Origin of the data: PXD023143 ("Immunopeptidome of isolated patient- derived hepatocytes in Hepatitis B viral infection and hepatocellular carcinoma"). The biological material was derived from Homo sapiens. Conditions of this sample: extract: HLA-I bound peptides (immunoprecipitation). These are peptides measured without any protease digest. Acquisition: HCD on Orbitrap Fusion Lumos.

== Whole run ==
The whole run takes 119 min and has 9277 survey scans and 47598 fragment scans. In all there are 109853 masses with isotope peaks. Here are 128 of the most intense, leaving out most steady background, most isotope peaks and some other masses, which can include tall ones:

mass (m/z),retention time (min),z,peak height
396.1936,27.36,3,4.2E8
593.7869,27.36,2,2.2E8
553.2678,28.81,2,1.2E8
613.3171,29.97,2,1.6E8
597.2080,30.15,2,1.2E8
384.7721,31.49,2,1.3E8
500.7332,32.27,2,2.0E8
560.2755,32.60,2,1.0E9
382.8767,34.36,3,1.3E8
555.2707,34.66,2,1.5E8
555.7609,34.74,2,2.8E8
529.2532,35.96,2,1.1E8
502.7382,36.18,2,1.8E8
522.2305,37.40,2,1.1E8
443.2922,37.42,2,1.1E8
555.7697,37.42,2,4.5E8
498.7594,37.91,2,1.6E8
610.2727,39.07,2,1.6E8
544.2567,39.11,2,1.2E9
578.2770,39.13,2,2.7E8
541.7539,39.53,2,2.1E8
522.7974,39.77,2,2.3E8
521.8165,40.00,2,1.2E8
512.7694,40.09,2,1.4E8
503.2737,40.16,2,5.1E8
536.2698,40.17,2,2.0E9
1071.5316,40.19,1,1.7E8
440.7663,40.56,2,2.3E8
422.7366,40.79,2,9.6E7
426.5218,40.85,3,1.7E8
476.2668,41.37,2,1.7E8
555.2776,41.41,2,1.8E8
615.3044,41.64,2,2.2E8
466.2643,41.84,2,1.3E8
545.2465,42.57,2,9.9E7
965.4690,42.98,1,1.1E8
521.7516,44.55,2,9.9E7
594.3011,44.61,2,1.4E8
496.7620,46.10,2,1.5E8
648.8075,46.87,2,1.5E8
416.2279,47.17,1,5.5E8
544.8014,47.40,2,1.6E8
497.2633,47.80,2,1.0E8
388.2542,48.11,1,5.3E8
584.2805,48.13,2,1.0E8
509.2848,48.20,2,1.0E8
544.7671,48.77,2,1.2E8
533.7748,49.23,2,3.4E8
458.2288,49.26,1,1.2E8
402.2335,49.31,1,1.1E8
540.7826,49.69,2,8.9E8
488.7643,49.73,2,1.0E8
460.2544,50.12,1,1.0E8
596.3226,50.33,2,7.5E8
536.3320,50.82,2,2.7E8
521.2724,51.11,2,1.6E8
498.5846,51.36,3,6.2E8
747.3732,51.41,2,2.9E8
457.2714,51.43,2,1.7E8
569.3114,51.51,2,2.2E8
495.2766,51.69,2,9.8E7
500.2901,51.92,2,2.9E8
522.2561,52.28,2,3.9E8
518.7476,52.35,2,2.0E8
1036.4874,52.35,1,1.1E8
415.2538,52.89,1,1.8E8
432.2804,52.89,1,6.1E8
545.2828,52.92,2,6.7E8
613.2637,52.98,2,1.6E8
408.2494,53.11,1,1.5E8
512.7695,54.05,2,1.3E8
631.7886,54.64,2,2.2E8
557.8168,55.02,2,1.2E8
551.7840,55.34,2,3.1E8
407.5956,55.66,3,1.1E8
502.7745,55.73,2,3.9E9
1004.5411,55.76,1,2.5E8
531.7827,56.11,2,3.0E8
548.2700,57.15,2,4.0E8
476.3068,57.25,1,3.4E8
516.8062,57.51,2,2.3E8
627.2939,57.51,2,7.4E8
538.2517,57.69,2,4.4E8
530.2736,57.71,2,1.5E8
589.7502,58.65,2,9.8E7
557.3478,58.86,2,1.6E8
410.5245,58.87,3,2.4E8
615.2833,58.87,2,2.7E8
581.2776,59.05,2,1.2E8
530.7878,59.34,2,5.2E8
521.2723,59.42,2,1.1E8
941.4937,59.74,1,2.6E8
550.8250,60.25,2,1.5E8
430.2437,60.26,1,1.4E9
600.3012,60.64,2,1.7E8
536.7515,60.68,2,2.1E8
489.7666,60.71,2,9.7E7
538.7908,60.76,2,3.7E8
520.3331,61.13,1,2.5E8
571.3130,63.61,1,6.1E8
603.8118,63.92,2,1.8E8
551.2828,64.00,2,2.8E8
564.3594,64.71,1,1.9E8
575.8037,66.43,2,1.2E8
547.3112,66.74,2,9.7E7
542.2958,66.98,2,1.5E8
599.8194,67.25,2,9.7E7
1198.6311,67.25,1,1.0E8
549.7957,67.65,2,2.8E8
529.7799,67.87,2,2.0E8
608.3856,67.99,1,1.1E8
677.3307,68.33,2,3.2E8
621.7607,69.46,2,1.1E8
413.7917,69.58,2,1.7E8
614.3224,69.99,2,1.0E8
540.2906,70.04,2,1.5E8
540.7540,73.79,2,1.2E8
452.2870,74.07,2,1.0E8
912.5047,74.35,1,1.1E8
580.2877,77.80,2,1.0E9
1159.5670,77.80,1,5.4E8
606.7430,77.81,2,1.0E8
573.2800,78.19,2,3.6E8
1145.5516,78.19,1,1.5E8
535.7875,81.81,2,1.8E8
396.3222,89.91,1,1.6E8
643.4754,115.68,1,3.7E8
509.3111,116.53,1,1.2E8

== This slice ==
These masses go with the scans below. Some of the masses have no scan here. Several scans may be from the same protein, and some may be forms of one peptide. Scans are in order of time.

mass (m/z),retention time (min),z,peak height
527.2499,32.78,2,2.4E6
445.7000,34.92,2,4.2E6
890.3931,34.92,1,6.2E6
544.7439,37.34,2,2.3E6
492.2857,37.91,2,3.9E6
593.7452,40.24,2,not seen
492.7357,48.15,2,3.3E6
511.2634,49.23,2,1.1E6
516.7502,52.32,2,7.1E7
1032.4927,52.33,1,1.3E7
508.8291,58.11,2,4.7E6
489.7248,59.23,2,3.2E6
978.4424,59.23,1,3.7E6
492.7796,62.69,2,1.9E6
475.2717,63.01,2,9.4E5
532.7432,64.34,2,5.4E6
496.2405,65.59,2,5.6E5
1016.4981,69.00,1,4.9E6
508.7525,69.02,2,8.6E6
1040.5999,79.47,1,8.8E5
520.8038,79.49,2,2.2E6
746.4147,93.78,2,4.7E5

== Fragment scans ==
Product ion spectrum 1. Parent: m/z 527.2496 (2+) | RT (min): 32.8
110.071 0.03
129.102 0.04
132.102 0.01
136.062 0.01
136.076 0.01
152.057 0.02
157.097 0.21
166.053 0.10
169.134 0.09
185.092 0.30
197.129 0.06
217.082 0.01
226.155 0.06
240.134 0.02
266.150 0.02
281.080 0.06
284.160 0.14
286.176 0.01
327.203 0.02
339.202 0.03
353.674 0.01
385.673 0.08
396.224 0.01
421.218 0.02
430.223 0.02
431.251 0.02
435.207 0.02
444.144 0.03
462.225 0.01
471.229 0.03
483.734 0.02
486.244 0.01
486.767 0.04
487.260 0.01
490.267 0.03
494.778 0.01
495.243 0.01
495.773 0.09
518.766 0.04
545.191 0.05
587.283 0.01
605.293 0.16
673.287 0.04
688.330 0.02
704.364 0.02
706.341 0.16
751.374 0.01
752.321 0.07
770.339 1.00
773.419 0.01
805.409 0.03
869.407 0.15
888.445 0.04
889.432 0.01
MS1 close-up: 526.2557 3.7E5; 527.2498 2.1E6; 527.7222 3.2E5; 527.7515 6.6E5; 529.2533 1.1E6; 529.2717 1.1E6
Potential peptides:
#1 SPVPKTYDM(ox) - very strong, 99%
Source protein: Plakophilin-2 (PKP2, Q99959)
Fragment assignments: y1 (166.053); y2 (281.080); y3 (444.144); y4 (545.191); y5 (673.287); y6 (770.339); y6^2 (385.673); y7 (869.407); y7^2 (435.207); y8^2 (483.734); b2 (185.092); b3 (284.160); b7 (773.419); b8 (888.445); y2-64 (217.082); y6-64 (706.341); y6-18 (752.321); y6-64^2 (353.674); y7-64 (805.409); b3-18 (266.150); a2 (157.097); int(PV-28) (169.134); int(PV) (197.129); int(PK) (226.155); int(PKT) (327.203); int(PKTY) (490.267); int(PKTYD) (605.293); Y immonium (136.076)

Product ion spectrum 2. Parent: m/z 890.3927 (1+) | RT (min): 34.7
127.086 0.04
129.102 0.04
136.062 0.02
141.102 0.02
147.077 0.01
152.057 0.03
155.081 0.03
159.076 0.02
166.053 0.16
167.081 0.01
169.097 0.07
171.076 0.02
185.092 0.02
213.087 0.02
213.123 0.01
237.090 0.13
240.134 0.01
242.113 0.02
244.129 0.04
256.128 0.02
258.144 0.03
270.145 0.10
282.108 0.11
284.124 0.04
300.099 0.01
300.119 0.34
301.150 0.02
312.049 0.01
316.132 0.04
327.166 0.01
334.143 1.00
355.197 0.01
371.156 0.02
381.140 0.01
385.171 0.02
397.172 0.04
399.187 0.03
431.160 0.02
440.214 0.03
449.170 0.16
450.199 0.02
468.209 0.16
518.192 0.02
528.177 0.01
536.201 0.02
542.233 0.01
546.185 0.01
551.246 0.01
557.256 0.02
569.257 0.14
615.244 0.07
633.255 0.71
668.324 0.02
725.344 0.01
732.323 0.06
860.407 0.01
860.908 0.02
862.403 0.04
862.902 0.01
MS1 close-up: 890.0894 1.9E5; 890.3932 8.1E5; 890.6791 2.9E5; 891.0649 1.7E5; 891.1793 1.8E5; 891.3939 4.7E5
Potential peptides:
#1 SAVPSDPAM(ox) - very strong, 99%
Source protein: Huntingtin (HTT, P42858)
Fragment assignments: y1 (166.053); y2 (237.090); y3 (334.143); y4 (449.170); y5 (536.201); y6 (633.255); y7 (732.323); b2 (159.076); b3 (258.144); b4 (355.197); b6 (557.256); b8 (725.344); y3-64 (270.145); y3-18 (316.132); y4-64 (385.171); y4-18 (431.160); y5-18 (518.192); y6-64 (569.257); y6-18 (615.244); y7-64 (668.324); int(PA-28) (141.102); int(PS-18) (167.081); int(PA) (169.097); int(PS) (185.092); int(DP) (213.087); int(PSD-18) (282.108); int(DPA) (284.124); int(PSD) (300.119); int(SDPA) (371.156); int(PSDP) (397.172); int(VPSD) (399.187); int(PSDPA) (468.209)

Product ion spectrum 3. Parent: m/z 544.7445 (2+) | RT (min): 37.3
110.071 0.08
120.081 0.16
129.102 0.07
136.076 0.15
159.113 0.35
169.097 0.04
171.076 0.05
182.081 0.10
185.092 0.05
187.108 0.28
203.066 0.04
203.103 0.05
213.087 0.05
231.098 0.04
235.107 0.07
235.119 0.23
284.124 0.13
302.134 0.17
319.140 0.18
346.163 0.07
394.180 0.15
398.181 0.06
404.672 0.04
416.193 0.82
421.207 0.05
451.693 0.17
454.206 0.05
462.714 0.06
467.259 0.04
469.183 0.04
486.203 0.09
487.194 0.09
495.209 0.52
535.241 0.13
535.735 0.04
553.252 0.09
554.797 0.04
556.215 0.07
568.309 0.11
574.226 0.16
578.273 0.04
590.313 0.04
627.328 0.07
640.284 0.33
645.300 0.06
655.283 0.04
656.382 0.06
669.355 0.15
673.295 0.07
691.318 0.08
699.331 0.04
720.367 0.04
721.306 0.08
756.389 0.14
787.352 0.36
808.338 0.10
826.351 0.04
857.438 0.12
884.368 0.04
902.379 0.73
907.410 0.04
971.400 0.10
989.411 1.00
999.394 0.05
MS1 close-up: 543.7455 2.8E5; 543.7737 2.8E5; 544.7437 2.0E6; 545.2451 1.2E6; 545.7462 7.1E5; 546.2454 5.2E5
Potential peptides:
#1 VSDFSHPHY - very strong, 99%
Source protein: Cytosolic non-specific dipeptidase (CNDP2, Q96KP4)
Fragment assignments: y1 (182.081); y2 (319.140); y3 (416.193); y4 (553.252); y5 (640.284); y6 (787.352); y6^2 (394.180); y7 (902.379); y7^2 (451.693); y8 (989.411); y8^2 (495.209); b2 (187.108); b3 (302.134); b6 (673.295); b8 (907.410); b8^2 (454.206); y3-18 (398.181); y4-18 (535.241); y7-18 (884.368); y8-18 (971.400); y8-18^2 (486.203); b2-18 (169.097); b3-18 (284.124); b6-18 (655.283); a2 (159.113); a6 (645.300); p-18^2 (535.735); int(SD) (203.066); int(FS) (235.107); int(HP) (235.119); int(DFSH) (487.194); H immonium (110.071); F immonium (120.081); Y immonium (136.076)

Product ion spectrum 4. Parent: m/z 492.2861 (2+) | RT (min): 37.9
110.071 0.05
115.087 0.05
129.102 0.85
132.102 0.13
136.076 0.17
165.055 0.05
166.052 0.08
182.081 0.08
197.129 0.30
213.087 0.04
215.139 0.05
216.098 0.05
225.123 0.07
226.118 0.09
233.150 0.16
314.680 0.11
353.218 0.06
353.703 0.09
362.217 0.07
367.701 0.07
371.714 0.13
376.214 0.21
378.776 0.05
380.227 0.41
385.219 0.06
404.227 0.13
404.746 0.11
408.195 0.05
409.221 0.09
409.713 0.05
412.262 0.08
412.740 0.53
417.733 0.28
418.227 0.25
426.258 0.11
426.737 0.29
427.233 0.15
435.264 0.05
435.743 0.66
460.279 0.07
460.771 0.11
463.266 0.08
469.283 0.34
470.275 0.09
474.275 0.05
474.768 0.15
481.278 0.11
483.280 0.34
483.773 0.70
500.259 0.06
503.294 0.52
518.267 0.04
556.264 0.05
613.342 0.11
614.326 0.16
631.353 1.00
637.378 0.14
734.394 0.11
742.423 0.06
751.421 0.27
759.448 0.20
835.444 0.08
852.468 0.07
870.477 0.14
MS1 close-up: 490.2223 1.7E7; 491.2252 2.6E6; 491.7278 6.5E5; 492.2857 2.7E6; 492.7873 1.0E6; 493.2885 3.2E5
Potential peptides:
#1 (pyro)-QLKQRNTL - very strong, 99%
Source protein: B-cell antigen receptor complex-associated protein beta chain (CD79B, P40259)
Fragment assignments: y1 (132.102); y2 (233.150); y4 (503.294); y5 (631.353); y6 (759.448); y6^2 (380.227); b2 (225.123); b3 (353.218); b4 (481.278); b5 (637.378); b6 (751.421); b6^2 (376.214); b7 (852.468); b7^2 (426.737); y2-18 (215.139); y5-18 (613.342); y5-17 (614.326); y6-17 (742.423); y6-17^2 (371.714); b4-18 (463.266); b6-17 (734.394); b6-17^2 (367.701); b7-17 (835.444); b7-18^2 (417.733); b7-17^2 (418.227); a2 (197.129); p-18^2 (483.280); p-17^2 (483.773); int(NT) (216.098); int(QRNT) (500.259)

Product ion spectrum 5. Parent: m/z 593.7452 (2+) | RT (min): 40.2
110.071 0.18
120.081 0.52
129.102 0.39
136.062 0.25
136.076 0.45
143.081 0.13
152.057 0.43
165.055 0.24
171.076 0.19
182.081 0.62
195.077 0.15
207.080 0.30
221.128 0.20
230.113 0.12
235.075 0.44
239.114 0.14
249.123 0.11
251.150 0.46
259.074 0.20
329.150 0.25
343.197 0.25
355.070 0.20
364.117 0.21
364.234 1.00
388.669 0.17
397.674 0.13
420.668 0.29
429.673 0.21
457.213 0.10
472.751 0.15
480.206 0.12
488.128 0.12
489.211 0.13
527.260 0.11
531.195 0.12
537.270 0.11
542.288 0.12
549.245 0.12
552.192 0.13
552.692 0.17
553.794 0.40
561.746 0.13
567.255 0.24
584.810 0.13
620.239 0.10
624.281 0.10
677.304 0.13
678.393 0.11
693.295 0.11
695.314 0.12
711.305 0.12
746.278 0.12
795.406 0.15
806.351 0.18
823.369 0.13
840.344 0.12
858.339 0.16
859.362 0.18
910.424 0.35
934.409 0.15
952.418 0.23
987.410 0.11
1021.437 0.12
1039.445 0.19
Potential peptides:
#1 M(ox)SEQQHTFY - very strong, 99%
Source protein: Huntingtin (HTT, P42858)
Fragment assignments: y1 (182.081); y2 (329.150); y4 (567.255); y5 (695.314); y6 (823.369); y7 (952.418); y8 (1039.445); b2 (235.075); b3 (364.117); b5 (620.239); b7 (858.339); b7^2 (429.673); y4-18 (549.245); y5-18 (677.304); y6-17 (806.351); y7-18 (934.409); y8-18 (1021.437); b2-64 (171.076); b6-64 (693.295); b7-18^2 (420.668); a2 (207.080); p-64^2 (561.746); int(TF-28) (221.128); int(HT) (239.114); int(TF) (249.123); H immonium (110.071); F immonium (120.081); Y immonium (136.076)

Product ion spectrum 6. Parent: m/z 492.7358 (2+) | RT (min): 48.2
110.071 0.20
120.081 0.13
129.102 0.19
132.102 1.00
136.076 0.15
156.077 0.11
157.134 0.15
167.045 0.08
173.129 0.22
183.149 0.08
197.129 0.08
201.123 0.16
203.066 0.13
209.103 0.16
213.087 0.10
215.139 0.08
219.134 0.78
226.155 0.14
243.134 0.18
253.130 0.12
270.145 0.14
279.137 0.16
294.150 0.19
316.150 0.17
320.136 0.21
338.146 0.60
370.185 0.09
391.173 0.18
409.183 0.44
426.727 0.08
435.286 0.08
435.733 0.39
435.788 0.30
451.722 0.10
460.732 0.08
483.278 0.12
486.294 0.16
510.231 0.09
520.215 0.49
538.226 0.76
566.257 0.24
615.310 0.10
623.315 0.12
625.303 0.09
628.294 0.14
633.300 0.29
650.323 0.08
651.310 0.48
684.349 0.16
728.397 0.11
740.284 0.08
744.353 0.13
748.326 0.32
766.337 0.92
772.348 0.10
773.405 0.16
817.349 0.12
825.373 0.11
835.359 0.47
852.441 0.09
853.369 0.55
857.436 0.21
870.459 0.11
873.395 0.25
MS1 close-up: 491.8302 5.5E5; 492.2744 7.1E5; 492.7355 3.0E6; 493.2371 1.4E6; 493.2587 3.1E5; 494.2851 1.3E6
Potential peptides:
#1 EAHAELDSL - very strong, 99%
Source protein: Coiled-coil domain-containing protein 88B (CCDC88B, A6NC98)
Fragment assignments: y1 (132.102); y2 (219.134); b3 (338.146); b4 (409.183); b5 (538.226); b6 (651.310); b7 (766.337); b8 (853.369); y2-18 (201.123); y3-18 (316.150); b3-18 (320.136); b4-18 (391.173); b5-18 (520.215); b6-18 (633.300); b7-18 (748.326); b8-18 (835.359); a5 (510.231); a6 (623.315); a8 (825.373); int(DS) (203.066); int(AH) (209.103); int(EL-28) (215.139); int(EL) (243.134); H immonium (110.071)

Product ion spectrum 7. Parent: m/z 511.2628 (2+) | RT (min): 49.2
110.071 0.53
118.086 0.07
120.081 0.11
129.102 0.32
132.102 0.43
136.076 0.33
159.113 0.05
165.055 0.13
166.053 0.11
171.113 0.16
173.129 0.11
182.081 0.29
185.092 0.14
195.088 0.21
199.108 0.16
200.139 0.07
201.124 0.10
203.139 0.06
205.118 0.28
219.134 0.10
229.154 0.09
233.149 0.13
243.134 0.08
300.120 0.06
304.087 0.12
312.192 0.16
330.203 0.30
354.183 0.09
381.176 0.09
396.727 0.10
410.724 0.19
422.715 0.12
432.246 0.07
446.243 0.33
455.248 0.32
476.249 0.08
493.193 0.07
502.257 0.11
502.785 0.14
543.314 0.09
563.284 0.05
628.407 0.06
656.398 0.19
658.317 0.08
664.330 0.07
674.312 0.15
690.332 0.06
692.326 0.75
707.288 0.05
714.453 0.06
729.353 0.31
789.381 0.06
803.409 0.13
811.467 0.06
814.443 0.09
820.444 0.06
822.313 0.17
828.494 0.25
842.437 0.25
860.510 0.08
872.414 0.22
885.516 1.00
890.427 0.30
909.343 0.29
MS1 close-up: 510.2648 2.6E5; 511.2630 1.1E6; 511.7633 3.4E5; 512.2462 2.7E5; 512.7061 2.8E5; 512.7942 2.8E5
Potential peptides:
#1 KAFESEPTL - very strong, 99%
Source protein: Mitogen-activated protein kinase kinase kinase 5 (MAP3K5, Q99683)
Fragment assignments: y1 (132.102); y2 (233.149); y3 (330.203); b2 (200.139); b4 (476.249); b5 (563.284); b6 (692.326); b7 (789.381); b8 (890.427); y3-18 (312.192); b6-18 (674.312); b8-18 (872.414); a6 (664.330); p-18^2 (502.257); int(FESE) (493.193); F immonium (120.081)
Likely co-fragmented peptide: HGNLRELAL, charge 2, m/z 511.79; its peaks: b2 (195.088); y2 (203.139); y6 (714.453); b7 (820.444); y7 (828.494); y8 (885.516)

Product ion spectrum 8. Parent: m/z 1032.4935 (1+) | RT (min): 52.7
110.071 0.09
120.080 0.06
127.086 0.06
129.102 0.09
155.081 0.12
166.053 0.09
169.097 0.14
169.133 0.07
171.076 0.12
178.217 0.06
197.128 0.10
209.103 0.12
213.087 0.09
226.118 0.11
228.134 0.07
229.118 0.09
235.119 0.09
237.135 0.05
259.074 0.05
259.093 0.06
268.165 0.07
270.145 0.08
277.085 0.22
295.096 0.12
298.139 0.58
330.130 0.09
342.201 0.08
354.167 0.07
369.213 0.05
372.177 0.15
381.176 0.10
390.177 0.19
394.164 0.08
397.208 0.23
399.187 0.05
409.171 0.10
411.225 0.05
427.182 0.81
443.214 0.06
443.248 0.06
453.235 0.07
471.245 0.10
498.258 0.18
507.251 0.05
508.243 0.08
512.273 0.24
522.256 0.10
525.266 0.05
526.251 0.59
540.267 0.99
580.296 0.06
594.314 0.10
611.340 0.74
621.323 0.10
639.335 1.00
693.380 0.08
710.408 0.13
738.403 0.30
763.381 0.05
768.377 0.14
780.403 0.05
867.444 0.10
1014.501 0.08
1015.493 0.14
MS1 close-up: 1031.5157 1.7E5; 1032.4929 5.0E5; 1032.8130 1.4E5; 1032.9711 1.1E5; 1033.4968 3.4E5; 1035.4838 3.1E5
Potential peptides:
#1 VPAEELVEM(ox) - very strong, 99%
Source protein: A-kinase anchor protein 12 (AKAP12, Q02952)
Fragment assignments: y1 (166.053); y2 (295.096); y3 (394.164); y4 (507.251); b2 (197.128); b3 (268.165); b4 (397.208); b5 (526.251); b6 (639.335); b7 (738.403); b8 (867.444); y2-18 (277.085); y4-64 (443.248); b5-18 (508.243); b6-18 (621.323); a2 (169.133); a4 (369.213); a5 (498.258); a6 (611.340); a7 (710.408); int(PAE) (298.139); int(AEE) (330.130); int(ELV) (342.201); int(EEL-18) (354.167); int(EEL) (372.177); int(PAEE) (427.182); int(AEEL) (443.214); int(EELV) (471.245); int(PAEEL) (540.267)

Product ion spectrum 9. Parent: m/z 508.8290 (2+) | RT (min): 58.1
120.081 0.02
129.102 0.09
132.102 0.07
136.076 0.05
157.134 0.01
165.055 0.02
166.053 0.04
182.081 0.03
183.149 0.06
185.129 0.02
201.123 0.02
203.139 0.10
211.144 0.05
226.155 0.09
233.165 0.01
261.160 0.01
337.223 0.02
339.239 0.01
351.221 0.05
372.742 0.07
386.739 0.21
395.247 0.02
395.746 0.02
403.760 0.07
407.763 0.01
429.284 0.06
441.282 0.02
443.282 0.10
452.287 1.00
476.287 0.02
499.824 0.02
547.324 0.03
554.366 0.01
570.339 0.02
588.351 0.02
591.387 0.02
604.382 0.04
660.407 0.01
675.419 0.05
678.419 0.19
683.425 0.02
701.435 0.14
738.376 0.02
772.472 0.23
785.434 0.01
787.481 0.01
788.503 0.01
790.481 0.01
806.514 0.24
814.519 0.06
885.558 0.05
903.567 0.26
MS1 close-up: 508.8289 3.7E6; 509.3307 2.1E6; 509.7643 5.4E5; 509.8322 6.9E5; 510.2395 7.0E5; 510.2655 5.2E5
Potential peptides:
#1 IPKSKFLAL - very strong, 99%
Source protein: Protein 4.1 (EPB41, P11171)
Fragment assignments: y1 (132.102); y2 (203.139); y5 (591.387); y6 (678.419); y7 (806.514); y7^2 (403.760); y8 (903.567); y8^2 (452.287); b2 (211.144); b3 (339.239); b5 (554.366); b6 (701.435); b6^2 (351.221); b7 (814.519); b7^2 (407.763); b8 (885.558); b8^2 (443.282); y2-18 (185.129); y6-18 (660.407); y7-18 (788.503); y7-17^2 (395.247); b6-18 (683.425); a2 (183.149); p-18^2 (499.824); int(PK) (226.155); int(FL-28) (233.165); int(FL) (261.160); int(PKSK) (441.282); int(SKFL) (476.287); int(PKSKF) (588.351); F immonium (120.081)

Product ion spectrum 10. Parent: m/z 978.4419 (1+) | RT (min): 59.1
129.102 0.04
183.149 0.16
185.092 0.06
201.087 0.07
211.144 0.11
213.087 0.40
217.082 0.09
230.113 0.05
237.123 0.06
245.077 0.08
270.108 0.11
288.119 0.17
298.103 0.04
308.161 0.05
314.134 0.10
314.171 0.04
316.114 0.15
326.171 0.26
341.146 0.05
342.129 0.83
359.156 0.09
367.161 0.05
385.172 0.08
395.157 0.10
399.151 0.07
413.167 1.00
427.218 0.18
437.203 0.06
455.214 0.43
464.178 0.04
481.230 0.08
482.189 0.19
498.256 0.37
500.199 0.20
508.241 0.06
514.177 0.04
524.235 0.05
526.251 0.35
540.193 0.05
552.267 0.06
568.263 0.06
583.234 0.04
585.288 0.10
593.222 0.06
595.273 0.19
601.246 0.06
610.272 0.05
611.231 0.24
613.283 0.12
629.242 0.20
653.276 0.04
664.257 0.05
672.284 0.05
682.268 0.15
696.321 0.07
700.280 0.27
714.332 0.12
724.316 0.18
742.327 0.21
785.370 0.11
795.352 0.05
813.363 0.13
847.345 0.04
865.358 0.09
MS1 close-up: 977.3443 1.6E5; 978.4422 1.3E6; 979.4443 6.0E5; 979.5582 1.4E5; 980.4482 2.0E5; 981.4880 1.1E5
Potential peptides:
#1 LPDEASEAF - very strong, 99%
Source protein: Huntingtin (HTT, P42858)
Fragment assignments: y2 (237.123); y5 (524.235); y6 (653.276); y8 (865.358); b2 (211.144); b3 (326.171); b4 (455.214); b5 (526.251); b6 (613.283); b7 (742.327); b8 (813.363); y8-18 (847.345); b4-18 (437.203); b5-18 (508.241); b6-18 (595.273); b7-18 (724.316); b8-18 (795.352); a2 (183.149); a4 (427.218); a5 (498.256); a6 (585.288); a7 (714.332); a8 (785.370); int(EAS-18) (270.108); int(EAS) (288.119); int(DEA-18) (298.103); int(DEA) (316.114); int(PDE) (342.129); int(ASEA) (359.156); int(PDEA) (413.167); int(PDEAS) (500.199); int(PDEASE) (629.242)

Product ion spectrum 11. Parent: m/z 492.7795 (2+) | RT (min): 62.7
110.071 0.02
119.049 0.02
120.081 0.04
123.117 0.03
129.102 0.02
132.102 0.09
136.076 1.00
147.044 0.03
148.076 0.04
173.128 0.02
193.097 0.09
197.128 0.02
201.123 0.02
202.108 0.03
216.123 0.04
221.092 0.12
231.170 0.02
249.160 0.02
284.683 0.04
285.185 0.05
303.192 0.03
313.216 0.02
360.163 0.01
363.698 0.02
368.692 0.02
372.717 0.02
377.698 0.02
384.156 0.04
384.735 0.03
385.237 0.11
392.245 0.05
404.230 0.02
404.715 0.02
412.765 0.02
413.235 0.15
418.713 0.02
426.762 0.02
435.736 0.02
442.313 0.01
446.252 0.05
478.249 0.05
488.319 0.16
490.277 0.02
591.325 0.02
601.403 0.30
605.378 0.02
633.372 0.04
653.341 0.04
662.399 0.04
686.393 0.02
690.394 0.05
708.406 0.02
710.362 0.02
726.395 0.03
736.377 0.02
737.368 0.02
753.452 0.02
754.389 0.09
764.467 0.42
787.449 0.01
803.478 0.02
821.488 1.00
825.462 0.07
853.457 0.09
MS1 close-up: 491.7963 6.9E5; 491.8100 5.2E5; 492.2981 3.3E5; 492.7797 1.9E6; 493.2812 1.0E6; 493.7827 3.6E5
Potential peptides:
#1 YGYIRTVL - very strong, 99%
Source protein: Plakophilin-2 (PKP2, Q99959)
Fragment assignments: y1 (132.102); y2 (231.170); y4 (488.319); y5 (601.403); y6 (764.467); y7 (821.488); b2 (221.092); b3 (384.156); b5 (653.341); b6 (754.389); b6^2 (377.698); b7 (853.457); y7-18 (803.478); b6-18 (736.377); b6-17 (737.368); b6-18^2 (368.692); a2 (193.097); a6 (726.395); a7 (825.462); int(TV-28) (173.128); int(TV) (201.123); int(GYIR) (490.277); Y immonium (136.076)

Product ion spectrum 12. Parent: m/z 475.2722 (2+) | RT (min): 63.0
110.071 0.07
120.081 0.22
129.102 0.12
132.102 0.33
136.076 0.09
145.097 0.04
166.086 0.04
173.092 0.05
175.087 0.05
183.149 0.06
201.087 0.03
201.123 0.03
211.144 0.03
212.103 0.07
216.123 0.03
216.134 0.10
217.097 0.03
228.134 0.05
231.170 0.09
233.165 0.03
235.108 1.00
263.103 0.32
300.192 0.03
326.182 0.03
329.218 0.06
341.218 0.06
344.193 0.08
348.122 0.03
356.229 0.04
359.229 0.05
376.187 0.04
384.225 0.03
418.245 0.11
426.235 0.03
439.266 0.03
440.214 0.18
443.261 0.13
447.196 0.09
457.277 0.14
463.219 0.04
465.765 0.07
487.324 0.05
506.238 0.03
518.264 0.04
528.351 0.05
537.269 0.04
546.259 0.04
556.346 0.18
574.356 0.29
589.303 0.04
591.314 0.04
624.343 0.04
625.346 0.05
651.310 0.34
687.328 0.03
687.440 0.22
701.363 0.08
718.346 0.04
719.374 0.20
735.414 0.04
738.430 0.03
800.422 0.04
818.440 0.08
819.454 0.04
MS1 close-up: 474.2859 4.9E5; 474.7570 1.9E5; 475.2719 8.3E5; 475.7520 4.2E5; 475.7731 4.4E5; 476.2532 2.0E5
Potential peptides:
#1 DFISKQVL - very strong, 99%
Source protein: Microtubule-associated tumor suppressor 1 (MTUS1, Q9ULD2)
Fragment assignments: y1 (132.102); y2 (231.170); y3 (359.229); y4 (487.324); y5 (574.356); y6 (687.440); b2 (263.103); b3 (376.187); b4 (463.219); b5 (591.314); b6 (719.374); b7 (818.440); y3-18 (341.218); y5-18 (556.346); b6-18 (701.363); a2 (235.108); int(IS) (201.123); int(SK) (216.134); int(QV) (228.134); int(SKQ-18) (326.182); int(ISK) (329.218); int(SKQ) (344.193); int(KQV) (356.229); int(SKQV) (443.261); int(ISKQ) (457.277); F immonium (120.081)

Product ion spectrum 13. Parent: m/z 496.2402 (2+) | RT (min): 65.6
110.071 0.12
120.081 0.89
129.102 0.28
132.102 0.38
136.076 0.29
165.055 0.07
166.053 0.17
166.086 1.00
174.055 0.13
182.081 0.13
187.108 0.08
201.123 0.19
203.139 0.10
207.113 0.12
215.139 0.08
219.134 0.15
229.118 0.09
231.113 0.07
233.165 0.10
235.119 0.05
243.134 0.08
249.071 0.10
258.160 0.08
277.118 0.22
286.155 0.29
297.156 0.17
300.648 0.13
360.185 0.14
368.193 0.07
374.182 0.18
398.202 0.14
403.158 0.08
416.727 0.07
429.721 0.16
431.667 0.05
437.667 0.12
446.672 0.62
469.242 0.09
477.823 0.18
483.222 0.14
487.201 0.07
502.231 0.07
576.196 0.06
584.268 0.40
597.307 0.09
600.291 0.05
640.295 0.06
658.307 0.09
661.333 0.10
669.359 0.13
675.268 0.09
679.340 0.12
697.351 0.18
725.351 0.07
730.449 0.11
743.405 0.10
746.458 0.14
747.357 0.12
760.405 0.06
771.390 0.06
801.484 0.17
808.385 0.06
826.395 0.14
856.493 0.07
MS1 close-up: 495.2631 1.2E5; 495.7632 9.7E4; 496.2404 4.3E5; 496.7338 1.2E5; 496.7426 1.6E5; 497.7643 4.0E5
Potential peptides:
#1 TPAQADLEF - very strong, 99%
Source protein: Protein 4.1 (EPB41, P11171)
Fragment assignments: y1 (166.086); b4 (398.202); b5 (469.242); b6 (584.268); b7 (697.351); b8 (826.395); y2-18 (277.118); b7-18 (679.340); b8-18 (808.385); a7 (669.359); int(PAQ) (297.156); int(PAQA) (368.193); int(PAQAD) (483.222); F immonium (120.081)

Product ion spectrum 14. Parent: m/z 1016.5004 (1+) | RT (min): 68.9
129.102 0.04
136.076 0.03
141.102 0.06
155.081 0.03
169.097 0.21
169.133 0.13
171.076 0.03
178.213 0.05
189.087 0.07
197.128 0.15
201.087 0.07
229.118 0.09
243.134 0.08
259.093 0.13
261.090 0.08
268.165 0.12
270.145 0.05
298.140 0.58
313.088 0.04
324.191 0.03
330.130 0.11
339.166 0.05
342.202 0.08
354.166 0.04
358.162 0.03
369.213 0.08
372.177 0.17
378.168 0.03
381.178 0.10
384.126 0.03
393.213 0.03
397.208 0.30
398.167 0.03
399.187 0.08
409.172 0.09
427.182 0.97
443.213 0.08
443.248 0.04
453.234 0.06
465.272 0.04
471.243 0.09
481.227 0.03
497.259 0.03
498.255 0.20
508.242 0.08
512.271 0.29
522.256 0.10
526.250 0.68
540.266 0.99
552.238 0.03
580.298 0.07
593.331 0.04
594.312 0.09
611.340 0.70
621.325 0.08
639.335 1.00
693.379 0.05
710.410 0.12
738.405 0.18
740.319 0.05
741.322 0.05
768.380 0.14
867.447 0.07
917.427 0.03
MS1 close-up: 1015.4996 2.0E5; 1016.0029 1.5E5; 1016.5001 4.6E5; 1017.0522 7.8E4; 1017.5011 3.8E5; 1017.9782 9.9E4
Relative to scan 8, the neutral mass is about 15.99 Da lighter. Shared peaks include that scan's b2, b3, b4, b5, b6, b7 and b8. Moved by the same mass: scan 8's y3 to 378.168.
Potential peptides:
#1 VPAEELVEM - very strong, 99%
Source protein: A-kinase anchor protein 12 (AKAP12, Q02952)
Fragment assignments: y3 (378.168); y8 (917.427); b2 (197.128); b3 (268.165); b4 (397.208); b5 (526.250); b6 (639.335); b7 (738.405); b8 (867.447); y2-18 (261.090); b5-18 (508.242); b6-18 (621.325); a2 (169.133); a4 (369.213); a5 (498.255); a6 (611.340); a7 (710.410); int(PAE) (298.140); int(ELV-18) (324.191); int(AEE) (330.130); int(ELV) (342.202); int(EEL-18) (354.166); int(EEL) (372.177); int(PAEE) (427.182); int(AEEL) (443.213); int(EELV) (471.243); int(PAEEL) (540.266)

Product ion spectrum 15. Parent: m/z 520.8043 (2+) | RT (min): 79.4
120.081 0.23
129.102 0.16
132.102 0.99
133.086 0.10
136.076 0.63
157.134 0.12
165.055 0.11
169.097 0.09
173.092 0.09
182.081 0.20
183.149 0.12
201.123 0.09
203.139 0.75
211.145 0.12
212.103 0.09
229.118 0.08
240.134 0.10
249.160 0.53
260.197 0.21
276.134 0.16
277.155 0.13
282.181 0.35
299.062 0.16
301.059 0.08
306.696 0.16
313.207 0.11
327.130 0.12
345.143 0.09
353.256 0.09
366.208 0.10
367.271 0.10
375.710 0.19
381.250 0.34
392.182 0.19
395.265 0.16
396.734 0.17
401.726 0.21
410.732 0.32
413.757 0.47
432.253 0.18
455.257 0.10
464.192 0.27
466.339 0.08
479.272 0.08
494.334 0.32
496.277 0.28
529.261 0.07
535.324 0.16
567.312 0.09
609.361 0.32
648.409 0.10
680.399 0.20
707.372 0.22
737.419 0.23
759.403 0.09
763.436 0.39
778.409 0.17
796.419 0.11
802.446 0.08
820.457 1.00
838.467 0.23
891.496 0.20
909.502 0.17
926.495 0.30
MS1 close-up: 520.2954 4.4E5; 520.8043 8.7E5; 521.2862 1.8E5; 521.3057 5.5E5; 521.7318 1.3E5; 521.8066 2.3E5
Potential peptides:
#1 LPALVDAGTAL - very strong, 99%
Source protein: AP-5 complex subunit zeta-1 (AP5Z1, O43299)
Fragment assignments: y1 (132.102); y2 (203.139); b2 (211.145); b3 (282.181); b4 (395.265); b5 (494.334); b6 (609.361); b7 (680.399); b8 (737.419); b9 (838.467); b10 (909.502); y6-18 (529.261); b9-18 (820.457); b10-18 (891.496); a2 (183.149); a4 (367.271); a5 (466.339); int(DAGT) (345.143); int(PALV) (381.250); int(PALVD) (496.277); int(PALVDA) (567.312)

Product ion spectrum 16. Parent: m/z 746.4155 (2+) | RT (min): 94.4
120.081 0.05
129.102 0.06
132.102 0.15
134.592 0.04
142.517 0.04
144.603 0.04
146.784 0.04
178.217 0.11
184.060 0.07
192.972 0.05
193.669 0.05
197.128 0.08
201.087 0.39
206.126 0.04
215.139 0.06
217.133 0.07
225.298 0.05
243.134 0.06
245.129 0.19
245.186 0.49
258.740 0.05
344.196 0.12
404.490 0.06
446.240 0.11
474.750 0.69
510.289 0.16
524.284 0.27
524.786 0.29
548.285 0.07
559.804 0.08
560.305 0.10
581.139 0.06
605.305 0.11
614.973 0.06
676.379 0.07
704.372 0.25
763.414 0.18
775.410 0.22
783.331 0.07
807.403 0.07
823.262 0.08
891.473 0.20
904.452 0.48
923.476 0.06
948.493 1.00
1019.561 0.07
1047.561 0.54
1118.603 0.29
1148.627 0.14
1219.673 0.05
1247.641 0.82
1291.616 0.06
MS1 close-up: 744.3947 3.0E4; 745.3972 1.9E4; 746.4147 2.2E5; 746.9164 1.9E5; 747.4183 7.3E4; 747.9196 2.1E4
Potential peptides:
#1 FPVPPPGAQGVAELL - very strong, 98%
Source protein: Malonyl-CoA-acyl carrier protein transacylase, mitochondrial (MCAT, Q8IVS2)
Fragment assignments: y1 (132.102); y2 (245.186); y12 (1148.627); b2 (245.129); b3 (344.196); b8 (763.414); b9 (891.473); b10 (948.493); b11 (1047.561); b12 (1118.603); b13 (1247.641); a2 (217.133); a11 (1019.561); int(PV) (197.128); int(AE) (201.087); int(EL-28) (215.139); int(EL) (243.134); int(PPPGAQ) (548.285); F immonium (120.081)

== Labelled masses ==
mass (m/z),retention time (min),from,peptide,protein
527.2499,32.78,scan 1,SPVPKTYDM(ox),PKP2
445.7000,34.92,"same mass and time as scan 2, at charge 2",SAVPSDPAM(ox),HTT
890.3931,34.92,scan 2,SAVPSDPAM(ox),HTT
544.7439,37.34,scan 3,VSDFSHPHY,CNDP2
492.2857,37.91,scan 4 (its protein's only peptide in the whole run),(pyro)-QLKQRNTL,CD79B (rests on one peptide)
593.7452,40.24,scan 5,M(ox)SEQQHTFY,HTT
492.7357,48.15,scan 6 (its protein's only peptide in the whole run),EAHAELDSL,CCDC88B (rests on one peptide)
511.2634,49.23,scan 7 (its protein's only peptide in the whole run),KAFESEPTL,MAP3K5 (rests on one peptide)
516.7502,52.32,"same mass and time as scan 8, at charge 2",VPAEELVEM(ox),AKAP12
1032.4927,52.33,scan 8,VPAEELVEM(ox),AKAP12
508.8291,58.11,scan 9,IPKSKFLAL,EPB41
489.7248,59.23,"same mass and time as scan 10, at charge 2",LPDEASEAF,HTT
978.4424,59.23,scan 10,LPDEASEAF,HTT
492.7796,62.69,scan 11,YGYIRTVL,PKP2
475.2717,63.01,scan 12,DFISKQVL,MTUS1
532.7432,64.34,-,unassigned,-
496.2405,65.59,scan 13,TPAQADLEF,EPB41
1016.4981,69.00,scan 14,VPAEELVEM,AKAP12
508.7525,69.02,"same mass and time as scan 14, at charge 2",VPAEELVEM,AKAP12
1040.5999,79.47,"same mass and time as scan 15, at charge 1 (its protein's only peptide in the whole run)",LPALVDAGTAL,AP5Z1 (rests on one peptide)
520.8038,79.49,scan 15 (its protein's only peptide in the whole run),LPALVDAGTAL,AP5Z1 (rests on one peptide)
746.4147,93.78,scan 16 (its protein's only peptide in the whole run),FPVPPPGAQGVAELL,MCAT (rests on one peptide)

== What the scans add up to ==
- Scans 1 and 11: 2 peptides of Plakophilin-2 (PKP2, Q99959). These scans cover residues 10-17 and 102-110 of its 881 residues.
- Scans 2, 5 and 10: 3 peptides of Huntingtin (HTT, P42858). These scans cover residues 538-546, 609-617 and 1764-1772 of its 3142 residues.
- Scans 9 and 13: 2 peptides of Protein 4.1 (EPB41, P11171). These scans cover residues 378-386 and 495-503 of its 864 residues.